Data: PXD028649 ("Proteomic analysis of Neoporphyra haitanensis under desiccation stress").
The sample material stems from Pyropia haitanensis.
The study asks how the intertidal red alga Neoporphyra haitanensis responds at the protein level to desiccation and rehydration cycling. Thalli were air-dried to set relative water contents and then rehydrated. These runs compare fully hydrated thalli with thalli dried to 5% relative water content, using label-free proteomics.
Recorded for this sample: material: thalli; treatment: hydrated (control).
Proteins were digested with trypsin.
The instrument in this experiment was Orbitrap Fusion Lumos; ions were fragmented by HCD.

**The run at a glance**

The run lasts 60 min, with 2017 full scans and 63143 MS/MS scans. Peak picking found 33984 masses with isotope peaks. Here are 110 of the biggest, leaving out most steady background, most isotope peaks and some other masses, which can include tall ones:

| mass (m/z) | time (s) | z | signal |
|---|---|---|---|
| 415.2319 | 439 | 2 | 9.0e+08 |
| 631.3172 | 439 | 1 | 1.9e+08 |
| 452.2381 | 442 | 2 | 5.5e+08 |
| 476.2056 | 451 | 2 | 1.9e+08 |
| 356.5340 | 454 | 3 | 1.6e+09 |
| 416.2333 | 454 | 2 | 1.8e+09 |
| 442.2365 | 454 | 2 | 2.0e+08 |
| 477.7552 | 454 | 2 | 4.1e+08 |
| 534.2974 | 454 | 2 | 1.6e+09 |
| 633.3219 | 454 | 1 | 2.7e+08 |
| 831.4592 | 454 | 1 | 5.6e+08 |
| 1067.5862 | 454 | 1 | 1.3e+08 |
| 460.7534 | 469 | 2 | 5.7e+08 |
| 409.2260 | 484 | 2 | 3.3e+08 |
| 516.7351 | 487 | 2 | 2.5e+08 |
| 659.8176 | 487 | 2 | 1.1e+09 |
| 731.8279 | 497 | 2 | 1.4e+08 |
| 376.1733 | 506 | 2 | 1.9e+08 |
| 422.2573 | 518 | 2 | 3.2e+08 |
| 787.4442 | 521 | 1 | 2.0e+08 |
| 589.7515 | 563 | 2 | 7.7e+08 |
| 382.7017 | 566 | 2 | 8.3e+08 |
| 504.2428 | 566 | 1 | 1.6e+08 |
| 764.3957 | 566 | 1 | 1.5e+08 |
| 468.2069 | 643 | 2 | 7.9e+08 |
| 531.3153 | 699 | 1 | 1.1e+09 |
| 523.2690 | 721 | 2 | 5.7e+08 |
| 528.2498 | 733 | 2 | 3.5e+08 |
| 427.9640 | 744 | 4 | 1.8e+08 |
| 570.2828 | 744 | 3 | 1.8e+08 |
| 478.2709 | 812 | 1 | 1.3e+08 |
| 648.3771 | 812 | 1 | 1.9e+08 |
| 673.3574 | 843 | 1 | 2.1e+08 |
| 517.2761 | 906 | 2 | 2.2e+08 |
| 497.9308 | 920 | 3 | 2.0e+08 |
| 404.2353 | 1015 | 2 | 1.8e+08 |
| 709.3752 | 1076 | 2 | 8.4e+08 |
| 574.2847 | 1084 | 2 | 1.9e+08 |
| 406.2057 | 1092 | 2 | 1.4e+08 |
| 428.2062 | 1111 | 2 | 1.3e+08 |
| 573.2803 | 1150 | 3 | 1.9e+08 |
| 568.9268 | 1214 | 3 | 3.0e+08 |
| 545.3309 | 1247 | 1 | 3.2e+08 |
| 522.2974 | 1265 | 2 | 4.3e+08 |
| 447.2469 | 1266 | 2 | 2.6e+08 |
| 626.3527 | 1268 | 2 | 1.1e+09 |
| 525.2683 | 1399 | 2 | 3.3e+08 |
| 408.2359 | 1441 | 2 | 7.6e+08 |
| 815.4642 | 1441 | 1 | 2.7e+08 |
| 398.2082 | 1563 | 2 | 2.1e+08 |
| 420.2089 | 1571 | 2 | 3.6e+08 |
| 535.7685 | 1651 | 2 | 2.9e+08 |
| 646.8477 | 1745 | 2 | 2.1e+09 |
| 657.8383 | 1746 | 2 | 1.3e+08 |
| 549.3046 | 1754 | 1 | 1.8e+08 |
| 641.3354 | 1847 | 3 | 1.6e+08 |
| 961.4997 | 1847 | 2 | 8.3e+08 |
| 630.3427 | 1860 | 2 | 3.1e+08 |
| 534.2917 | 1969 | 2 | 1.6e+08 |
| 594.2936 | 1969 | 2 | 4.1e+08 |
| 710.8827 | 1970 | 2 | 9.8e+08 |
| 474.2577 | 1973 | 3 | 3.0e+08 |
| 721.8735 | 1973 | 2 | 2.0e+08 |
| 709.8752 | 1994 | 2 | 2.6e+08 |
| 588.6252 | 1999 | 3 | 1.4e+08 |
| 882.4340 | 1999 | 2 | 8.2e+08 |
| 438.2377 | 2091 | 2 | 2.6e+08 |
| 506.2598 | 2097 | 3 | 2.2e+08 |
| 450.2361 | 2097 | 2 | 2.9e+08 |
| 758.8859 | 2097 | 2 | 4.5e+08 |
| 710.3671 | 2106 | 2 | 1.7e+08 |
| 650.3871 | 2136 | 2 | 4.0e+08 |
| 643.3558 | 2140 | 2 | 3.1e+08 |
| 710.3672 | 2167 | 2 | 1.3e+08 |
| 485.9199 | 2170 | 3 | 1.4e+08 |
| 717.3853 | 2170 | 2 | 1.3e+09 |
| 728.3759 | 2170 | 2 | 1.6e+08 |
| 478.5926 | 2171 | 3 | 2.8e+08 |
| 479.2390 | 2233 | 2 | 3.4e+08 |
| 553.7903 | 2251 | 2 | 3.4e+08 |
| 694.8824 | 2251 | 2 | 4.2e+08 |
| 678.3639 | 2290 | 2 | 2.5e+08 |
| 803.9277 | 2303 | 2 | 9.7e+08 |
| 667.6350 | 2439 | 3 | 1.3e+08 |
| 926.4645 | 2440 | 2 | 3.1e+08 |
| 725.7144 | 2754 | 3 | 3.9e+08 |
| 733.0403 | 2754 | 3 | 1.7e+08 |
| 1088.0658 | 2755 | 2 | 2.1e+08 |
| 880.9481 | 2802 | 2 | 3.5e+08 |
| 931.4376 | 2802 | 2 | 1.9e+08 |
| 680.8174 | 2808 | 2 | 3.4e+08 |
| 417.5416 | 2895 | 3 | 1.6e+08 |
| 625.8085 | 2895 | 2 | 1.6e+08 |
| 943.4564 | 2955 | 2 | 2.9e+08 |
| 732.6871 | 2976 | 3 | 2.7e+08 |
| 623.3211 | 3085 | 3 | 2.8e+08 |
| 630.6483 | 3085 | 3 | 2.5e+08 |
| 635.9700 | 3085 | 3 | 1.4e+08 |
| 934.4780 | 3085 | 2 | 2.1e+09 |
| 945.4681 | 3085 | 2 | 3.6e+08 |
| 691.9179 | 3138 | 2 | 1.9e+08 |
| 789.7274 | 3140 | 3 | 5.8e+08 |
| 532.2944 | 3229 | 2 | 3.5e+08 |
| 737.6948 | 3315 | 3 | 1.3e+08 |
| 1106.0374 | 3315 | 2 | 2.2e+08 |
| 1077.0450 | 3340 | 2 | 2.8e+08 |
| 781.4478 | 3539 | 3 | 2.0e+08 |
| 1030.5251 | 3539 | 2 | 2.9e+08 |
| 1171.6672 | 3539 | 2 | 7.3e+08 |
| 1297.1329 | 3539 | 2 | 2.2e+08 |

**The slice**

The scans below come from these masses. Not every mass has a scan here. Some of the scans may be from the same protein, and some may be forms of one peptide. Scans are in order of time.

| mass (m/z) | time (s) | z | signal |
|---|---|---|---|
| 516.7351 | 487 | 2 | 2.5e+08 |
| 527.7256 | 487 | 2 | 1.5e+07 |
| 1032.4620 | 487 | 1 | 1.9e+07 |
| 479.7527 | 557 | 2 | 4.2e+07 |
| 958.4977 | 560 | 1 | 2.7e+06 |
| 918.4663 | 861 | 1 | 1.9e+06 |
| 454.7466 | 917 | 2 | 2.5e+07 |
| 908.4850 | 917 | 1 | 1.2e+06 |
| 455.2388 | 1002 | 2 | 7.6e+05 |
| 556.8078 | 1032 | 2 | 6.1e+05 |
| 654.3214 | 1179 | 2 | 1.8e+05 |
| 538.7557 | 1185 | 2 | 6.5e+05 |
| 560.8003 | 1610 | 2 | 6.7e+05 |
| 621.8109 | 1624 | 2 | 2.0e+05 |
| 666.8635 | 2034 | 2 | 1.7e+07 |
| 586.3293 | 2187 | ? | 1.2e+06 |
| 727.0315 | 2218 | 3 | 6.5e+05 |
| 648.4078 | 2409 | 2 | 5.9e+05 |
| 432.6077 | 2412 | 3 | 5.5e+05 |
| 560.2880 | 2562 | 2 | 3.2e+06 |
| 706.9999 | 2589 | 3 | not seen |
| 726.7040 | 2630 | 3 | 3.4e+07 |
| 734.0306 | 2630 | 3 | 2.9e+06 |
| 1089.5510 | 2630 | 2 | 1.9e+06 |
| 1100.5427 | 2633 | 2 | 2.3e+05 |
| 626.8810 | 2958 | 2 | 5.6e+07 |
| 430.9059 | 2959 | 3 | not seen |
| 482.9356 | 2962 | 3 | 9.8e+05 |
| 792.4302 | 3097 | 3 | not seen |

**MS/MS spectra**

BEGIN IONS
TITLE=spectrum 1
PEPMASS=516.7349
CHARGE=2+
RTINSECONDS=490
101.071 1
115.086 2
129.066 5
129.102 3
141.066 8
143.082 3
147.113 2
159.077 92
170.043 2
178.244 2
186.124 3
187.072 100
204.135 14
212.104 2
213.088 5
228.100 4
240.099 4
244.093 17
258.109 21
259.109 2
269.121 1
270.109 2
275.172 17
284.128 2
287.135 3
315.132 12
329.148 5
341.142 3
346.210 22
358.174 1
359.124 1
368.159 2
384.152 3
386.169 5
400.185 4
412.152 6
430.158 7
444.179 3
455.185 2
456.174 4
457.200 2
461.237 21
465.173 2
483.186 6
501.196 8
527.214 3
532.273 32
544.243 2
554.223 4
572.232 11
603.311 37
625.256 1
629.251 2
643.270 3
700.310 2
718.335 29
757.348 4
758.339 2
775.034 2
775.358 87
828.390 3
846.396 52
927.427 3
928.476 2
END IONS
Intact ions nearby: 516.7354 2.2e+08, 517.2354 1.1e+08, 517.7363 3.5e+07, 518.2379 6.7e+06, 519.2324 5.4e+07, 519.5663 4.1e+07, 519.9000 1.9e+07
Potential peptides:
1. DAAGDAADAAGK 0.99
Assignments: int. AG-CO at 101.071; int. AA-CO at 115.086; int. AG at 129.066; y1-H2O+ at 129.102; int. AA at 143.082; y1+ at 147.113; a2+ at 159.077; y2-H2O+ at 186.124; b2+ at 187.072; y2+ at 204.135; b3-H2O+ at 240.099; int. AGD at 244.093; b3+ at 258.109; y3+ at 275.172; a4+ at 287.135; b4+ at 315.132; int. AADA at 329.148; y4+ at 346.210; b5-H2O+ at 412.152; b5+ at 430.158; y5+ at 461.237; b6-H2O+ at 483.186; b6+ at 501.196; y6+ at 532.273; b7-H2O+ at 554.223; b7+ at 572.232; y7+ at 603.311; y8+ at 718.335; y9-H2O+ at 757.348; y9-NH3+ at 758.339; y9+ at 775.358; y10-H2O+ at 828.390; y10+ at 846.396

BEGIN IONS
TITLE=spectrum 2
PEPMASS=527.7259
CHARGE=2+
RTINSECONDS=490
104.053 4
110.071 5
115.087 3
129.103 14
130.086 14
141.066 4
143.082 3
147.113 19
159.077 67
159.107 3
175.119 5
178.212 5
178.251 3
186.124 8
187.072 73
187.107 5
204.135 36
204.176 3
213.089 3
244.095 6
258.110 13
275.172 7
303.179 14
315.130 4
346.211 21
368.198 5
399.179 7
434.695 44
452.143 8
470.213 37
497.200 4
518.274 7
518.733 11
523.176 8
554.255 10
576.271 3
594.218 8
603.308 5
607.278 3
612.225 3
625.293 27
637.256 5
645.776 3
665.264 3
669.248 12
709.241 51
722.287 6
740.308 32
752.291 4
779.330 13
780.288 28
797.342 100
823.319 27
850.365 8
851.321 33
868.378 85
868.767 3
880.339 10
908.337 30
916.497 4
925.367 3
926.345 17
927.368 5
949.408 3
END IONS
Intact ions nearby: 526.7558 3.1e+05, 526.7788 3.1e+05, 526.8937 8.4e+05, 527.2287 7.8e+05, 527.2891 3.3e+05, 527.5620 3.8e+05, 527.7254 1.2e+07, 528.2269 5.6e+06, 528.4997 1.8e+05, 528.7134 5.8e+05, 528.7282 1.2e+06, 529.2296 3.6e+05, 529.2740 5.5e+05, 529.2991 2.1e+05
Relative to scan 1, the neutral mass is about 21.98 Da heavier. The peaks in common include scan 1's b2+, b3+, b4+, y1+, y2+, y3+, y4+ and y7+. Shifted by that mass: scan 1's b5+ to 452.143, b6+ to 523.176, b7+ to 594.218, y9+ to 797.342, y10+ to 868.378.
Potential peptides:
1. DAAGDAADAAGK with a sodium ion in place of a proton (+21.982 Da) (unlocalised) 0.90
Assignments: int. AA-CO at 115.087; y1-H2O+ at 129.103; y1-NH3+ at 130.086; int. AA at 143.082; y1+ at 147.113; a2+ at 159.077; y2-H2O+ at 186.124; b2+ at 187.072; y2-NH3+ at 187.107; y2+ at 204.135; b3+ at 258.110; y3+ at 275.172; b4+ at 315.130; y4+ at 346.211; y9++ at 399.179; y10++ at 434.695; b5+ at 452.143; y11++ at 470.213; b6+ at 523.176; b7+ at 594.218; y7+ at 603.308; b8+ at 709.241; y9-H2O+ at 779.330; b9+ at 780.288; y9+ at 797.342; a10+ at 823.319; y10-H2O+ at 850.365; b10+ at 851.321; y10+ at 868.378; a11+ at 880.339; b11+ at 908.337

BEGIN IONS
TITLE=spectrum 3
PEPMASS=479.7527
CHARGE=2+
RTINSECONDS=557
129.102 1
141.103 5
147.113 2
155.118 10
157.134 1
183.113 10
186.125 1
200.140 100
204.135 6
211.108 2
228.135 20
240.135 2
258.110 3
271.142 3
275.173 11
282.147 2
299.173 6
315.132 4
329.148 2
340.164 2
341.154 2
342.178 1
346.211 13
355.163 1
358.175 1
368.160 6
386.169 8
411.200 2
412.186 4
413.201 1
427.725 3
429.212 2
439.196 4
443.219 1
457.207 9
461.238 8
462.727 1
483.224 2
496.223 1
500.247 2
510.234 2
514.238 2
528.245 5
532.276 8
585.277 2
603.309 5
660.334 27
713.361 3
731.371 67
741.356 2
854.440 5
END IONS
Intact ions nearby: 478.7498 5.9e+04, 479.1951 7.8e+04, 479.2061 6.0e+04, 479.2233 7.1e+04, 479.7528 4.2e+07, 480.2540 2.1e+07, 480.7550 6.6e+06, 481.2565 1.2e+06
Potential peptides:
1. NIAGAADAAGK 0.99
Assignments: y1-H2O+ at 129.102; y1+ at 147.113; y2-H2O+ at 186.125; a2+ at 200.140; y2+ at 204.135; b2-NH3+ at 211.108; b2+ at 228.135; int. AAD at 258.110; int. AGAA at 271.142; y3+ at 275.173; b3-NH3+ at 282.147; b3+ at 299.173; int. GAAD at 315.132; int. AADA at 329.148; y4+ at 346.211; y5+ at 461.238; y6+ at 532.276; y7+ at 603.309; y8+ at 660.334; y9-H2O+ at 713.361; y9+ at 731.371

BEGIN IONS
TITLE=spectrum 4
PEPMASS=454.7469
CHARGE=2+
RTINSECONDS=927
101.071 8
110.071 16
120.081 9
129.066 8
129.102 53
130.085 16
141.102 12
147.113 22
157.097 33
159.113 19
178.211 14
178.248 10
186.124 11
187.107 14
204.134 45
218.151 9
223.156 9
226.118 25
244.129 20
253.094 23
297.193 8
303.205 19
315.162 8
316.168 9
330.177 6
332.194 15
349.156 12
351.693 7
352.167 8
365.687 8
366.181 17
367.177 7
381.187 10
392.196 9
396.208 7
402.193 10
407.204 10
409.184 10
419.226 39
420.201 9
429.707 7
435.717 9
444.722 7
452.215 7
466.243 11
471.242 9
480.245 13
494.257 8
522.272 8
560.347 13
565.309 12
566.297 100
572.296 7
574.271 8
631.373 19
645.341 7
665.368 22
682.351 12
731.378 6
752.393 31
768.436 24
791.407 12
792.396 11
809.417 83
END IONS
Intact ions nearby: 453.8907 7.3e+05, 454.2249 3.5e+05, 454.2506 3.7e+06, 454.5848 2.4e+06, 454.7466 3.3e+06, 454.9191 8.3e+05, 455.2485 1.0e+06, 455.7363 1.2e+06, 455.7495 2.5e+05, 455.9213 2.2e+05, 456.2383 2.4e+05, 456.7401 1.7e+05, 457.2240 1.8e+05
Potential peptides:
1. VGSVFSNAK 0.99
Assignments: Imm-F at 120.081; a2+ at 129.102; y1-NH3+ at 130.085; y1+ at 147.113; b2+ at 157.097; int. SV-CO at 159.113; int. SV at 187.107; y2+ at 218.151; b3-H2O+ at 226.118; b3+ at 244.129; y3-NH3+ at 315.162; y3+ at 332.194; y8-H2O++ at 396.208; y4-NH3+ at 402.193; y4+ at 419.226; y5+ at 566.297; y6+ at 665.368; y7+ at 752.393; y8-H2O+ at 791.407; y8-NH3+ at 792.396; y8+ at 809.417

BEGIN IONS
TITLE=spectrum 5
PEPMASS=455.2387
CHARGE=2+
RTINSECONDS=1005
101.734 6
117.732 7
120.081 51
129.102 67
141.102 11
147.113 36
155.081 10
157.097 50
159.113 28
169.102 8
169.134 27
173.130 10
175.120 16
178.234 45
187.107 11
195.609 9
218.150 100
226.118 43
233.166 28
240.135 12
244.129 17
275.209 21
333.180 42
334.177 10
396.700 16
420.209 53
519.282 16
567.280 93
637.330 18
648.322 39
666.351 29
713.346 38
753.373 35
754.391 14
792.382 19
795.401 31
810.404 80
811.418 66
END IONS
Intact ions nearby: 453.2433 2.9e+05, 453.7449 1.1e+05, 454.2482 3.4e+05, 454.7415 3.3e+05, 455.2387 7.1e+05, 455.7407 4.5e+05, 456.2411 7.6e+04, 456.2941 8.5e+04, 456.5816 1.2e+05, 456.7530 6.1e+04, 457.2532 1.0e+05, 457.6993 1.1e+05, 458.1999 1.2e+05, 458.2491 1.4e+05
Relative to scan 4, the neutral mass is about 0.98 Da heavier. Shared peaks include scan 4's b2+, b3+, y1+ and y2+. Moved by the same mass: scan 4's y3+ to 333.180, y4+ to 420.209, y5+ to 567.280, y6+ to 666.351, y7+ to 753.373.
Potential peptides:
1. VGSVFSN[Deamidated]AK 0.98
Assignments: Imm-F at 120.081; a2+ at 129.102; y1+ at 147.113; b2+ at 157.097; int. SV-CO at 159.113; int. SV at 187.107; y2+ at 218.150; b3-H2O+ at 226.118; b3+ at 244.129; y3+ at 333.180; int. SVF at 334.177; y8-H2O++ at 396.700; y4+ at 420.209; y5+ at 567.280; y6+ at 666.351; y7+ at 753.373; y8-H2O+ at 792.382; y8+ at 810.404

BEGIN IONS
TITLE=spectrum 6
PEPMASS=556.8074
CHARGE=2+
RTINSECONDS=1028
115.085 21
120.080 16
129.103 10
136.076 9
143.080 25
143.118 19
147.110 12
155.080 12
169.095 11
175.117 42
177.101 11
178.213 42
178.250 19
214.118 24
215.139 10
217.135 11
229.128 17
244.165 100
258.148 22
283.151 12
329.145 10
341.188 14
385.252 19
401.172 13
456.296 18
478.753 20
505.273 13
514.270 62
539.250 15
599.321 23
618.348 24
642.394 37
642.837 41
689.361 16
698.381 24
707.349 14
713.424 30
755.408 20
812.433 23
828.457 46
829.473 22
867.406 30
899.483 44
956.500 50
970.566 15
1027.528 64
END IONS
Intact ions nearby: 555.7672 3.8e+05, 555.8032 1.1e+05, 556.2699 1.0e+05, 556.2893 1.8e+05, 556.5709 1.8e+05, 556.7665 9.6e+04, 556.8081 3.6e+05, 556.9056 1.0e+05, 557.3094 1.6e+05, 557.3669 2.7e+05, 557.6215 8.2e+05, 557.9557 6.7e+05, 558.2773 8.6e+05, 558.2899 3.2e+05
Potential peptides:
1. AAAADASVAPLR 0.98
Assignments: a2+ at 115.085; b2+ at 143.080; y1+ at 175.117; b3+ at 214.118; int. AAAD at 329.145; y3+ at 385.252; y4+ at 456.296; y6+ at 642.394; y7+ at 713.424; y8+ at 828.457; y9+ at 899.483

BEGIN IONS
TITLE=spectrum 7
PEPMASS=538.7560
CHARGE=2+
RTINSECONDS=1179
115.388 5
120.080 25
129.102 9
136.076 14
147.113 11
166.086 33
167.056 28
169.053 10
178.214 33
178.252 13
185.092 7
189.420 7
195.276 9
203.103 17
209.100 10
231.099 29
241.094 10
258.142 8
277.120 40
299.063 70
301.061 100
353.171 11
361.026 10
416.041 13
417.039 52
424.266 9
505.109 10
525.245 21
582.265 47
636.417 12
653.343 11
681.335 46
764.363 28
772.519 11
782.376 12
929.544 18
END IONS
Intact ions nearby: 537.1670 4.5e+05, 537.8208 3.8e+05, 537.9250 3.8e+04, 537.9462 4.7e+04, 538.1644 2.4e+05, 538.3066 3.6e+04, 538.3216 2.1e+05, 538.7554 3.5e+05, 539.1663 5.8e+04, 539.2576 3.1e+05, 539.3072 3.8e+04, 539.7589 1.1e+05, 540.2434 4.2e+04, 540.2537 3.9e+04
Potential peptides:
1. AHGSTAGVTEF 0.99
Assignments: Imm-F at 120.080; y1+ at 166.086; b2+ at 209.100; y2-H2O+ at 277.120; b6+ at 525.245; b7+ at 582.265; b8+ at 681.335; b9-H2O+ at 764.363; b9+ at 782.376

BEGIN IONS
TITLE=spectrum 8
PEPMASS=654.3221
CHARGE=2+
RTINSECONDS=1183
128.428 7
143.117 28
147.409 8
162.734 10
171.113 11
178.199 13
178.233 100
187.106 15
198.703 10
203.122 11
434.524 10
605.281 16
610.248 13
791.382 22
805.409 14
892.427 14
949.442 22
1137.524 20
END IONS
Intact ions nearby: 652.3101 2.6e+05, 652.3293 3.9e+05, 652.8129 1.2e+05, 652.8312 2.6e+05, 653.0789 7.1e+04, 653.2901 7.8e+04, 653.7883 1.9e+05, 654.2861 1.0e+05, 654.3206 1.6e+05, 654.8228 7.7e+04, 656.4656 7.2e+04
Potential peptides:
1. GLSTGSSLVEDDK 0.90
Assignments: a2+ at 143.117; b2+ at 171.113; y5+ at 605.281; y7+ at 805.409; y8+ at 892.427; y9+ at 949.442; y11+ at 1137.524

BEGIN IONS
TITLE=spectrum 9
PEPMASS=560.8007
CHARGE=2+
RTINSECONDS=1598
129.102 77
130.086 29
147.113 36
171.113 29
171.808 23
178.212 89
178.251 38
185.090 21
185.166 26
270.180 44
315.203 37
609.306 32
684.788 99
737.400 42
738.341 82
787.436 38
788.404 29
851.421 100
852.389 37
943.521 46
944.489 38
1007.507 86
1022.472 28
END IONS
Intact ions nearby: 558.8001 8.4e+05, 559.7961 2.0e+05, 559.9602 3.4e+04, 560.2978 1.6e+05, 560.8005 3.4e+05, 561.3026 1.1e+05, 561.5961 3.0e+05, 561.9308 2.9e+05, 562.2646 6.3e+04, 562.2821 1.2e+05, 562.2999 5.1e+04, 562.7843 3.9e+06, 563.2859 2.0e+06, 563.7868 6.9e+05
Potential peptides:
1. IGVIESM[Oxidation]LDK 0.99
Assignments: y1-H2O+ at 129.102; y1-NH3+ at 130.086; y1+ at 147.113; b2+ at 171.113; b3+ at 270.180; y6+ at 738.341; y7+ at 851.421; y9+ at 1007.507

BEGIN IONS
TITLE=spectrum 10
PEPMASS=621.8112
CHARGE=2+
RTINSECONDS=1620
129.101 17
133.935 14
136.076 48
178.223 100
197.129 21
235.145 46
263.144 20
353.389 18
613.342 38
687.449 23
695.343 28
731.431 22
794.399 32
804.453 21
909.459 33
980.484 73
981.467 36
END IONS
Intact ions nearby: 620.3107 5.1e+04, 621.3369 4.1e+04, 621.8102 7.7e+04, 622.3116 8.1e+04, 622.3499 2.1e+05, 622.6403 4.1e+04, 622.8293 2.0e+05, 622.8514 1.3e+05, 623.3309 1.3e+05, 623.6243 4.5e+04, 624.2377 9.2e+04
Potential peptides:
1. VYADVSFNTAR 0.90
Assignments: Imm-Y at 136.076; a2+ at 235.145; b2+ at 263.144; y6+ at 695.343; y8+ at 909.459; y9+ at 980.484

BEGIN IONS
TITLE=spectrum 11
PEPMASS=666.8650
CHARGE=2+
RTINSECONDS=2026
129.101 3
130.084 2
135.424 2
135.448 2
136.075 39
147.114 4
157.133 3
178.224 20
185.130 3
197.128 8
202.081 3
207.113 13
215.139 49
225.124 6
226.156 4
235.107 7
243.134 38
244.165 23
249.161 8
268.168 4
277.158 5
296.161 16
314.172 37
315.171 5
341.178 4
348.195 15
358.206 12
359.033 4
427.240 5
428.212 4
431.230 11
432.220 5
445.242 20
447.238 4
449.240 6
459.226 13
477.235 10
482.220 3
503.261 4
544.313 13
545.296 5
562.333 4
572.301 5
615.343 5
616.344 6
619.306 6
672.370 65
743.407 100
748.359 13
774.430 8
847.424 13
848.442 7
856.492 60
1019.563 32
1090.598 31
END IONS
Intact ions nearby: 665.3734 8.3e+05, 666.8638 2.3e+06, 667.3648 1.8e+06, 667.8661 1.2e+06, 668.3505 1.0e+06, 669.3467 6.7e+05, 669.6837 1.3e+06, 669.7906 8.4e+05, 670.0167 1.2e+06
Potential peptides:
1. ELAYLAGAVSNPK 0.99
Assignments: y1-NH3+ at 130.084; Imm-Y at 136.075; y1+ at 147.114; int. LA-CO at 157.133; int. LA at 185.130; int. SN at 202.081; int. AY-CO at 207.113; a2+ at 215.139; b2-H2O+ at 225.124; y2-H2O+ at 226.156; int. AY at 235.107; b2+ at 243.134; y2+ at 244.165; int. YL-CO at 249.161; int. YL at 277.158; b3-H2O+ at 296.161; b3+ at 314.172; y3-NH3+ at 341.178; int. LAY at 348.195; y3+ at 358.206; y4-NH3+ at 428.212; y4+ at 445.242; a4+ at 449.240; b4-H2O+ at 459.226; b4+ at 477.235; y5+ at 544.313; b5-H2O+ at 572.301; y6+ at 615.343; y7+ at 672.370; y8+ at 743.407; y9+ at 856.492; y10+ at 1019.563; y11+ at 1090.598

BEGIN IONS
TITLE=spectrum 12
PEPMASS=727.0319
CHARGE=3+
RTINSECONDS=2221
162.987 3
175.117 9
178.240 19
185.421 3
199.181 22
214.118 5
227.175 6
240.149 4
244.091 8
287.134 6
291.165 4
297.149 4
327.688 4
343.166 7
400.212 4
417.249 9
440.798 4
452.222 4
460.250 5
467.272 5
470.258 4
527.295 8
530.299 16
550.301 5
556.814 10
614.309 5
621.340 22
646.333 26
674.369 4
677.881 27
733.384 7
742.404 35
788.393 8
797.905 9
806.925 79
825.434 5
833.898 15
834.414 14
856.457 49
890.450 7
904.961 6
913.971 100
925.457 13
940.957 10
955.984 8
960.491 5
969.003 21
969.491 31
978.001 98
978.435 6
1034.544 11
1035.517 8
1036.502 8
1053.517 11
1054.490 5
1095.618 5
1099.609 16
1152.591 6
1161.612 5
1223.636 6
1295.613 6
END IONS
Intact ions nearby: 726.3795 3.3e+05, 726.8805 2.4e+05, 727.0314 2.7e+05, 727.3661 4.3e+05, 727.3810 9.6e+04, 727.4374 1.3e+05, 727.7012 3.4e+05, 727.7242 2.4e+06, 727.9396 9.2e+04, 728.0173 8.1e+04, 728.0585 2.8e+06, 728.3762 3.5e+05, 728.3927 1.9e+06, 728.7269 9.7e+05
Potential peptides:
1. IGQTLN[Deamidated]DAAAAVQHGAAELGDR 0.85
Assignments: y1+ at 175.117; b4+ at 400.212; y4+ at 460.250; y8+ at 788.393; y17++ at 833.898; y18++ at 890.450; y9+ at 925.457; y19++ at 940.957; y10-H2O+ at 1035.517; y10-NH3+ at 1036.502; y10+ at 1053.517; y11+ at 1152.591; y12+ at 1223.636

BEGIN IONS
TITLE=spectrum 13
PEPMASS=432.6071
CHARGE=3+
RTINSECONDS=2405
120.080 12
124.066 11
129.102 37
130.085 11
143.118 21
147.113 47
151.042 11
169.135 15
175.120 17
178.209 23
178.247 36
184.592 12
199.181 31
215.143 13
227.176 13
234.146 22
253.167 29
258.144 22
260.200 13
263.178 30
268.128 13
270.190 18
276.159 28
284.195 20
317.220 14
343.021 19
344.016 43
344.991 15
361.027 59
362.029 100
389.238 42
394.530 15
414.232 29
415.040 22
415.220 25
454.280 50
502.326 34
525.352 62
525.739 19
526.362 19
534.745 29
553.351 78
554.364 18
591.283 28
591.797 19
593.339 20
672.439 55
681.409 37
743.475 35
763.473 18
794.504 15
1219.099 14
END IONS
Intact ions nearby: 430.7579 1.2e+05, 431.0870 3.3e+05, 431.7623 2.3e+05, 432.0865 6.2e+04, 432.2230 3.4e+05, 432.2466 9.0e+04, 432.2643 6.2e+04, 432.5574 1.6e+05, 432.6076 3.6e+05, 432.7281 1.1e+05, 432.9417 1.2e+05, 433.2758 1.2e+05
Potential peptides:
1. LRPSVAGLLLEK 0.99
Assignments: y1-H2O+ at 129.102; y1-NH3+ at 130.085; y1+ at 147.113; b3-H2O++ at 175.120; b2-NH3+ at 253.167; y2-H2O+ at 258.144; b2+ at 270.190; y2+ at 276.159; y3+ at 389.238; b4+ at 454.280; y4+ at 502.326; a5+ at 525.352; b5+ at 553.351; y6+ at 672.439; b7+ at 681.409; y7+ at 743.475; b8+ at 794.504

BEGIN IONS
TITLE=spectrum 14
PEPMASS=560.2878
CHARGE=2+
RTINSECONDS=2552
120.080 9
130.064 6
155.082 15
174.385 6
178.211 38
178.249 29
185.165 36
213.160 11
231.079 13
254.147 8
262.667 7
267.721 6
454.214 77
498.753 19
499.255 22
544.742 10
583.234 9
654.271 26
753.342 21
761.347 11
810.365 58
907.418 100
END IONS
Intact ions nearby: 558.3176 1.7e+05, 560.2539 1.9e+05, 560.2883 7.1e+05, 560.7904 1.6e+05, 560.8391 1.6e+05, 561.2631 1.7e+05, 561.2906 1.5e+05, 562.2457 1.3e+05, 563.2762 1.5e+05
Potential peptides:
1. VLPGVAALDDQ + a sodium ion in place of a proton (+21.982 Da) (site open) 0.90
Assignments: int. PG at 155.082; a2+ at 185.165; b2+ at 213.160; y5+ at 583.234; y6+ at 654.271; y7+ at 753.342; y8+ at 810.365; y9+ at 907.418

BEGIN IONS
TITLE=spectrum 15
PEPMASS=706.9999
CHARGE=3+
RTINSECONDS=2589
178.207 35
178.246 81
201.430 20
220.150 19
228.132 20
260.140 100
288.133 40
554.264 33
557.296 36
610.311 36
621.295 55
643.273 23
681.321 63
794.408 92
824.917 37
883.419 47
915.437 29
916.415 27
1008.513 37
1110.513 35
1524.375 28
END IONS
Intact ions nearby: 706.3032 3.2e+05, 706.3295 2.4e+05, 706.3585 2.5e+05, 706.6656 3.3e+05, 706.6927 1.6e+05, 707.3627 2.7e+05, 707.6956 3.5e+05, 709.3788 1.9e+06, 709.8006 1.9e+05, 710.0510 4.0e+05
Potential peptides: not identified

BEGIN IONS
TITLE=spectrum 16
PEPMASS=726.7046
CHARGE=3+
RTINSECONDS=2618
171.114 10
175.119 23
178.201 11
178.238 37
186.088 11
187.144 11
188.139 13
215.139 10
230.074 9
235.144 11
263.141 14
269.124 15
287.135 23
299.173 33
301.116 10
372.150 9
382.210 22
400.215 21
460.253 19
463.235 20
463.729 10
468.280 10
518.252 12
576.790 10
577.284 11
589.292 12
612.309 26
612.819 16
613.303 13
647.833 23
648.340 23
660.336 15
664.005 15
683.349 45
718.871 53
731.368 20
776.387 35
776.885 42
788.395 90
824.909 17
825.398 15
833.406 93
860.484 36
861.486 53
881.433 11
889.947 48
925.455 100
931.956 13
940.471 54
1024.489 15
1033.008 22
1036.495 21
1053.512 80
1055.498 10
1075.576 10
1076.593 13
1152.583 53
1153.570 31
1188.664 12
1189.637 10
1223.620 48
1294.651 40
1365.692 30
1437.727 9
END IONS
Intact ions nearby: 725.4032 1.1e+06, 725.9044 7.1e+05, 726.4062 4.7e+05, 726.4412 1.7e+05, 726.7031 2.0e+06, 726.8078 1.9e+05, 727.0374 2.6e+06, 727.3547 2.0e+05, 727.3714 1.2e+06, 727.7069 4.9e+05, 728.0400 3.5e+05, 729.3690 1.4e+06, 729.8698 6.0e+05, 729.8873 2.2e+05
Relative to scan 12, the neutral mass is about 0.98 Da lighter. Recurring here: that scan's b4+, y1+, y4+, y8+, y9+, y10+, y11+ and y12+. Shifted by that mass, divided by the ion's charge: scan 12's y17++ to 833.406, y18++ to 889.947, y19++ to 940.471.
Potential peptides:
1. IGQTLNDAAAAVQHGAAELGDR 0.99
Assignments: b2+ at 171.114; y1+ at 175.119; int. GQ at 186.088; int. TL-CO at 187.144; int. TL at 215.139; int. GQT-H2O at 269.124; int. GQT at 287.135; b3+ at 299.173; int. NDA at 301.116; int. NDAA at 372.150; b4-H2O+ at 382.210; b4+ at 400.215; y4+ at 460.253; y9++ at 463.235; y10-H2O++ at 518.252; y11++ at 576.790; y5+ at 589.292; y12++ at 612.309; y13++ at 647.833; y13++ isotope at 648.340; y6+ at 660.336; y14++ at 683.349; y15++ at 718.871; y7+ at 731.368; y16++ at 776.387; y16++ isotope at 776.885; y8+ at 788.395; y17++ at 833.406; y18-NH3++ at 881.433; y18++ at 889.947; y9+ at 925.455; y19-NH3++ at 931.956; y19++ at 940.471; y21-NH3++ at 1024.489; y21++ at 1033.008; y10-NH3+ at 1036.495; y10+ at 1053.512; y11+ at 1152.583; y12+ at 1223.620; y13+ at 1294.651; y14+ at 1365.692

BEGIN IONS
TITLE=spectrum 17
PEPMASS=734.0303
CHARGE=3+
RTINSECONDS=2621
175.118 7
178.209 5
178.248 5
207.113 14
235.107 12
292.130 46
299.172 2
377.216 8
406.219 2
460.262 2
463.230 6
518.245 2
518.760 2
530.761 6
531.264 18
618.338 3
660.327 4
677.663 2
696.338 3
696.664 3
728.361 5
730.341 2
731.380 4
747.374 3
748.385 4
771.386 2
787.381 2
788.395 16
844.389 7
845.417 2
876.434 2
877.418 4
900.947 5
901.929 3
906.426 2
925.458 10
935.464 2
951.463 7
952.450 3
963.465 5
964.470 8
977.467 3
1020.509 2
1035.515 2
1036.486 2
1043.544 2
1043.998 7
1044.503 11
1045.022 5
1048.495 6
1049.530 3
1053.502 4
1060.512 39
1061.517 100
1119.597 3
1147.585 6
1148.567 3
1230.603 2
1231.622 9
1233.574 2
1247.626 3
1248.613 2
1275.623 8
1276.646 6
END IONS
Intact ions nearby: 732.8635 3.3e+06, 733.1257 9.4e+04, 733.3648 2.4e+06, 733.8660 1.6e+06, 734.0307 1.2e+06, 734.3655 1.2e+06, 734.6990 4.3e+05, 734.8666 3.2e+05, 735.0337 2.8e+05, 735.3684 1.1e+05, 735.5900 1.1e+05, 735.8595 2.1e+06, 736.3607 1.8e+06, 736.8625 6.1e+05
Compared with scan 16, the neutral mass is about 21.98 Da heavier. Recurring here: scan 16's b3+, y1+, y6+, y7+, y8+, y9+, y9++ and y10+. Moved by the same mass, divided by the ion's charge: that scan's y16++ to 787.381, y17++ to 844.389, y18++ to 900.947, y19++ to 951.463, y21++ to 1043.998.
Potential peptides:
1. IGQTLNDAAAAVQHGAAELGDR, carrying a sodium ion in place of a proton (+21.982 Da) at an undetermined site 0.90
Assignments: y1+ at 175.118; b3+ at 299.172; y9++ at 463.230; y10-H2O++ at 518.245; y6+ at 660.327; y21+++ at 696.338; p-NH3+++ at 728.361; y7+ at 731.380; y16++ at 787.381; y8+ at 788.395; y17++ at 844.389; y18++ at 900.947; b9+ at 906.426; y9+ at 925.458; y19++ at 951.463; b10+ at 977.467; a11+ at 1020.509; y10-H2O+ at 1035.515; y10-NH3+ at 1036.486; y21++ at 1043.998; y21++ isotope at 1044.503; b11+ at 1048.495; y10+ at 1053.502; b12+ at 1147.585; b13+ at 1275.623; y13-H2O+ at 1276.646

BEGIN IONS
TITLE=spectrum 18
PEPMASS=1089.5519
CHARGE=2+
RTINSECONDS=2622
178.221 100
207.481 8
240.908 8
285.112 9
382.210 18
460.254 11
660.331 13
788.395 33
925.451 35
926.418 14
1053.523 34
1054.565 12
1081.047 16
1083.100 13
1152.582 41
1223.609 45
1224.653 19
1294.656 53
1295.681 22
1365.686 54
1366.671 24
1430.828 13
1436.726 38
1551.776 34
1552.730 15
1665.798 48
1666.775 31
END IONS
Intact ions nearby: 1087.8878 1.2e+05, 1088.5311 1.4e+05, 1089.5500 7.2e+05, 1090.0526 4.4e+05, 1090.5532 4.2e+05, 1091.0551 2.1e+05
Same neutral mass as scan 16, in a different charge state and at about the same time. Shared peaks include scan 16's y6+, y8+, y9+, y10+, y11+, y12+, y13+ and y14+.
Potential peptides:
1. IGQTLNDAAAAVQHGAAELGDR 0.99
Assignments: b4-H2O+ at 382.210; y4+ at 460.254; y6+ at 660.331; y8+ at 788.395; y9+ at 925.451; y10+ at 1053.523; p-NH3++ at 1081.047; y11+ at 1152.582; y12+ at 1223.609; y13+ at 1294.656; y14+ at 1365.686; y15+ at 1436.726; y16+ at 1551.776; y17+ at 1665.798

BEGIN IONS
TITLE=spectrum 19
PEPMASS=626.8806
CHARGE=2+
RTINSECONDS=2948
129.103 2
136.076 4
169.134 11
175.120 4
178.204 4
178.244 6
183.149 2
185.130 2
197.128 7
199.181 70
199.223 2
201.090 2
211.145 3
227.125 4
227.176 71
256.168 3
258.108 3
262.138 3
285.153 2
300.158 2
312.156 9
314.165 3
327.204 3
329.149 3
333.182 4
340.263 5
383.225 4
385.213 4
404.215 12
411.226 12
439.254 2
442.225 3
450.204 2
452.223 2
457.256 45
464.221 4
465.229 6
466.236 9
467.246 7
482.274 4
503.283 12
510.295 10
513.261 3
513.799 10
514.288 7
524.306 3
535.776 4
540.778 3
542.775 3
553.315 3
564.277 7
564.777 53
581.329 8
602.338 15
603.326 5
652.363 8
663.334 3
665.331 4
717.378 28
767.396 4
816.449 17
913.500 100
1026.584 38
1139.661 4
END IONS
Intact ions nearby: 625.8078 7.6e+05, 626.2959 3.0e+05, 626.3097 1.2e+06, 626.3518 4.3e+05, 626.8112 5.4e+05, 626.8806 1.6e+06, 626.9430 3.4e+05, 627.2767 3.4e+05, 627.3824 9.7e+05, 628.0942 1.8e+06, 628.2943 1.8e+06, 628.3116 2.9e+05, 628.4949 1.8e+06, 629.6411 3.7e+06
Potential peptides:
1. IILPVDVVAADK 0.99
Assignments: y1-H2O+ at 129.103; int. PV-CO at 169.134; int. LP-CO at 183.149; int. PV at 197.128; a2+ at 199.181; int. LP at 211.145; b2+ at 227.176; int. AAD at 258.108; y2+ at 262.138; int. PVD at 312.156; y3+ at 333.182; b3+ at 340.263; y4+ at 404.215; int. PVDV at 411.226; y9++ at 457.256; y5+ at 503.283; int. PVDVV at 510.295; y10++ at 513.799; int. PVDVVA at 581.329; y7+ at 717.378; y8+ at 816.449; y9+ at 913.500; y10+ at 1026.584; y11+ at 1139.661

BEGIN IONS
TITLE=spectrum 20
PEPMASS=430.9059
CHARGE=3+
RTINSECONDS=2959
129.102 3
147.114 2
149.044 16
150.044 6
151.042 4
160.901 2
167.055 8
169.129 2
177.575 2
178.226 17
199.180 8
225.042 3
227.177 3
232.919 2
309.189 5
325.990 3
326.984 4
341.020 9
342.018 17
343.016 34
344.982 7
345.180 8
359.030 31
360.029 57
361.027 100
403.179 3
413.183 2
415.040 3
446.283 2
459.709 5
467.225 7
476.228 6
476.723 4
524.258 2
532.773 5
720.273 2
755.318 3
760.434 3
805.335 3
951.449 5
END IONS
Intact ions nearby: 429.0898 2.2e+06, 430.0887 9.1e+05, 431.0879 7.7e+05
Potential peptides:
1. IILPVDVVAADK + a calcium ion in place of two protons (+37.947 Da) (site open) 0.35
Assignments: y1-H2O+ at 129.102; y1+ at 147.114; a2+ at 199.180; b2+ at 227.177; y9-H2O++ at 467.225; y9++ at 476.228; y10-NH3++ at 524.258; y10++ at 532.773; y7+ at 755.318; y9+ at 951.449

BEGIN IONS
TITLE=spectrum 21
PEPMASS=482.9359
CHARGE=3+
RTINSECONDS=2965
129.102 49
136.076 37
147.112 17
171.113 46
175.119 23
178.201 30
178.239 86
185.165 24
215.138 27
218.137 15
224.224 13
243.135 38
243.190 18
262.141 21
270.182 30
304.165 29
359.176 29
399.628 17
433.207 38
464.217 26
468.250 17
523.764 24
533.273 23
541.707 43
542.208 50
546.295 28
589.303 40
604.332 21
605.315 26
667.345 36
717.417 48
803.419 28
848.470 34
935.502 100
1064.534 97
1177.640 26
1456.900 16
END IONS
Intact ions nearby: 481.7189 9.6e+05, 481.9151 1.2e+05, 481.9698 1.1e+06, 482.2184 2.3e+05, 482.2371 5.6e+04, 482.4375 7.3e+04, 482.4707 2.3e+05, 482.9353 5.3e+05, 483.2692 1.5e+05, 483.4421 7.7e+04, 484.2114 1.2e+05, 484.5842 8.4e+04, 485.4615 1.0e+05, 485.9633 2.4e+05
Against scan 9, this peptide measures about 326.20 Da heavier. Recurring here: scan 9's b2+, b3+ and y1+. Moved by the same mass: that scan's y6+ to 1064.534 (y9+ here).
Potential peptides:
1. IGVIESMLDKVDK 0.99
Assignments: y1-H2O+ at 129.102; y1+ at 147.112; b2+ at 171.113; int. IE-CO at 215.138; int. IE at 243.135; y2+ at 262.141; b3+ at 270.182; y8++ at 468.250; y9-H2O++ at 523.764; y10++ at 589.303; y5+ at 604.332; y12++ at 667.345; y6+ at 717.417; y7+ at 848.470; y8+ at 935.502; y9+ at 1064.534

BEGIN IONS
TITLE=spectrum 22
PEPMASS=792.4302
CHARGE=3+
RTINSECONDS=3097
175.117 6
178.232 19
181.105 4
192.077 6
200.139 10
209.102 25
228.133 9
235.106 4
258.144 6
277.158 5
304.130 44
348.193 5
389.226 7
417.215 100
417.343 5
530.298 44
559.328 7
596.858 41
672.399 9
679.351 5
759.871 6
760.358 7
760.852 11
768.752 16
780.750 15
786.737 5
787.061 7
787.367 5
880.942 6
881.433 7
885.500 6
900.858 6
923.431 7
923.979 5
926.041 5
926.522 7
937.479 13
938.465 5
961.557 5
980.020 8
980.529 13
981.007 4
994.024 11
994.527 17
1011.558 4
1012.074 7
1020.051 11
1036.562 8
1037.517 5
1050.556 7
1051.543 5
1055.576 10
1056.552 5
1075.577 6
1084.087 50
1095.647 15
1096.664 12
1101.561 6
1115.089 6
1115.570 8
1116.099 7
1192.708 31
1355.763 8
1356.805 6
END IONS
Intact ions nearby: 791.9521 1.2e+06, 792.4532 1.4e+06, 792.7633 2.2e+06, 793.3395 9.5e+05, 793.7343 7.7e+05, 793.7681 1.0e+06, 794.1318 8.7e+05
Potential peptides:
1. AHGSTAGVTEFLRPSVAGLLLEK plus a sodium ion in place of a proton (+21.982 Da), site not determined 0.40
Assignments: a2+ at 181.105; b2+ at 209.102; int. AGV at 228.133; y2-H2O+ at 258.144; y22+++ at 768.752; p-NH3+++ at 786.737; b18++ at 880.942; b19++ at 937.479; y18++ at 961.557; b20++ at 994.024; b20++ isotope at 994.527; y19++ at 1012.074; b21++ at 1050.556; y20++ at 1055.576; y21-NH3++ at 1075.577; y21++ at 1084.087; b22++ at 1115.089

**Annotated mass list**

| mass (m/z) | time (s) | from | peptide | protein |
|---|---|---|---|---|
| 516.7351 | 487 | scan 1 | DAAGDAADAAGK | Uncharacterized protein (A0ACC3C6P9) |
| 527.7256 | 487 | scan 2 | DAAGDAADAAGK and a sodium ion in place of a proton (+21.982 Da), position not fixed by the fragments | Uncharacterized protein (A0ACC3C6P9) |
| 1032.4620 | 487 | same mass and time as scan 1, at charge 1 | DAAGDAADAAGK | Uncharacterized protein (A0ACC3C6P9) |
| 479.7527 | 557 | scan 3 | NIAGAADAAGK | Uncharacterized protein (A0ACC3C6P9) |
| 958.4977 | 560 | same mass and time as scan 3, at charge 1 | NIAGAADAAGK | Uncharacterized protein (A0ACC3C6P9) |
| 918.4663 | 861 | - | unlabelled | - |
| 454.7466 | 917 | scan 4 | VGSVFSNAK | Uncharacterized protein (A0ACC3C6P9) |
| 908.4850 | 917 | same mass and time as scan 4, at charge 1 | VGSVFSNAK | Uncharacterized protein (A0ACC3C6P9) |
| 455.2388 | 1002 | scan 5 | VGSVFSN[Deamidated]AK | Uncharacterized protein (A0ACC3C6P9) |
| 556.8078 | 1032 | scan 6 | AAAADASVAPLR | Uncharacterized protein (A0ACC3BP04) |
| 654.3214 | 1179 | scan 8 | GLSTGSSLVEDDK | Phosphoglycerate kinase (B0M0U3) |
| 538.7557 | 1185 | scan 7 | AHGSTAGVTEF | Phosphoglycerate kinase (B0M0U3) |
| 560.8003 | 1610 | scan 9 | IGVIESM[Oxidation]LDK | Phosphoglycerate kinase (B0M0U3) |
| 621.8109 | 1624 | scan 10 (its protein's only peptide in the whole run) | VYADVSFNTAR | Uncharacterized protein (A0ACC3BPY9) (rests on one peptide) |
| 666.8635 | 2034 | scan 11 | ELAYLAGAVSNPK | Phosphoglycerate kinase (B0M0U3) |
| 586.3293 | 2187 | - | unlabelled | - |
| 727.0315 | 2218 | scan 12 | IGQTLN[Deamidated]DAAAAVQHGAAELGDR | Uncharacterized protein (A0ACC3C6P9) |
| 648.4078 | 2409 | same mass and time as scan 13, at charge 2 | LRPSVAGLLLEK | Phosphoglycerate kinase (B0M0U3) |
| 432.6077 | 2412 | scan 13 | LRPSVAGLLLEK | Phosphoglycerate kinase (B0M0U3) |
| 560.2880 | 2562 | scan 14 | VLPGVAALDDQ with a sodium ion in place of a proton (+21.982 Da); the site is not settled | Phosphoglycerate kinase (B0M0U3) |
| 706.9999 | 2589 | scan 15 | unlabelled | - |
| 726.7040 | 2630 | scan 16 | IGQTLNDAAAAVQHGAAELGDR | Uncharacterized protein (A0ACC3C6P9) |
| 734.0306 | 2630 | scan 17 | IGQTLNDAAAAVQHGAAELGDR and a sodium ion in place of a proton (+21.982 Da), position not fixed by the fragments | Uncharacterized protein (A0ACC3C6P9) |
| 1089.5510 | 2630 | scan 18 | IGQTLNDAAAAVQHGAAELGDR | Uncharacterized protein (A0ACC3C6P9) |
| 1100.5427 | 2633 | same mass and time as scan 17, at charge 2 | IGQTLNDAAAAVQHGAAELGDR, carrying a sodium ion in place of a proton (+21.982 Da) at an undetermined site | Uncharacterized protein (A0ACC3C6P9) |
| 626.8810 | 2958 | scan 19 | IILPVDVVAADK | Phosphoglycerate kinase (B0M0U3) |
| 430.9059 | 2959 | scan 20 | IILPVDVVAADK with a calcium ion in place of two protons (+37.947 Da) (unlocalised) (only a guess) | Phosphoglycerate kinase (B0M0U3), if the peptide is right |
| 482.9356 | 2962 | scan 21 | IGVIESMLDKVDK | Phosphoglycerate kinase (B0M0U3) |
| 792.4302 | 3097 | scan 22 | AHGSTAGVTEFLRPSVAGLLLEK with a sodium ion in place of a proton (+21.982 Da); the site is not settled (only a guess) | Phosphoglycerate kinase (B0M0U3), if the peptide is right |

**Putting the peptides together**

- Scans 1, 2, 3, 4, 5, 12, 16, 17 and 18: 4 peptides of Uncharacterized protein (I4F81_008190, A0ACC3C6P9, Pyropia yezoensis). These scans cover residues 4-34, 58-68 and 126-137 of its 372 residues.
- Scans 7, 8, 9, 11, 13, 14, 19 and 21: 8 peptides of Phosphoglycerate kinase (B0M0U3, Pyropia yezoensis). These scans cover residues 212-247, 263-275, 291-303, 321-332 and 447-457 of its 457 residues. Scans 20 and 22 may belong here too.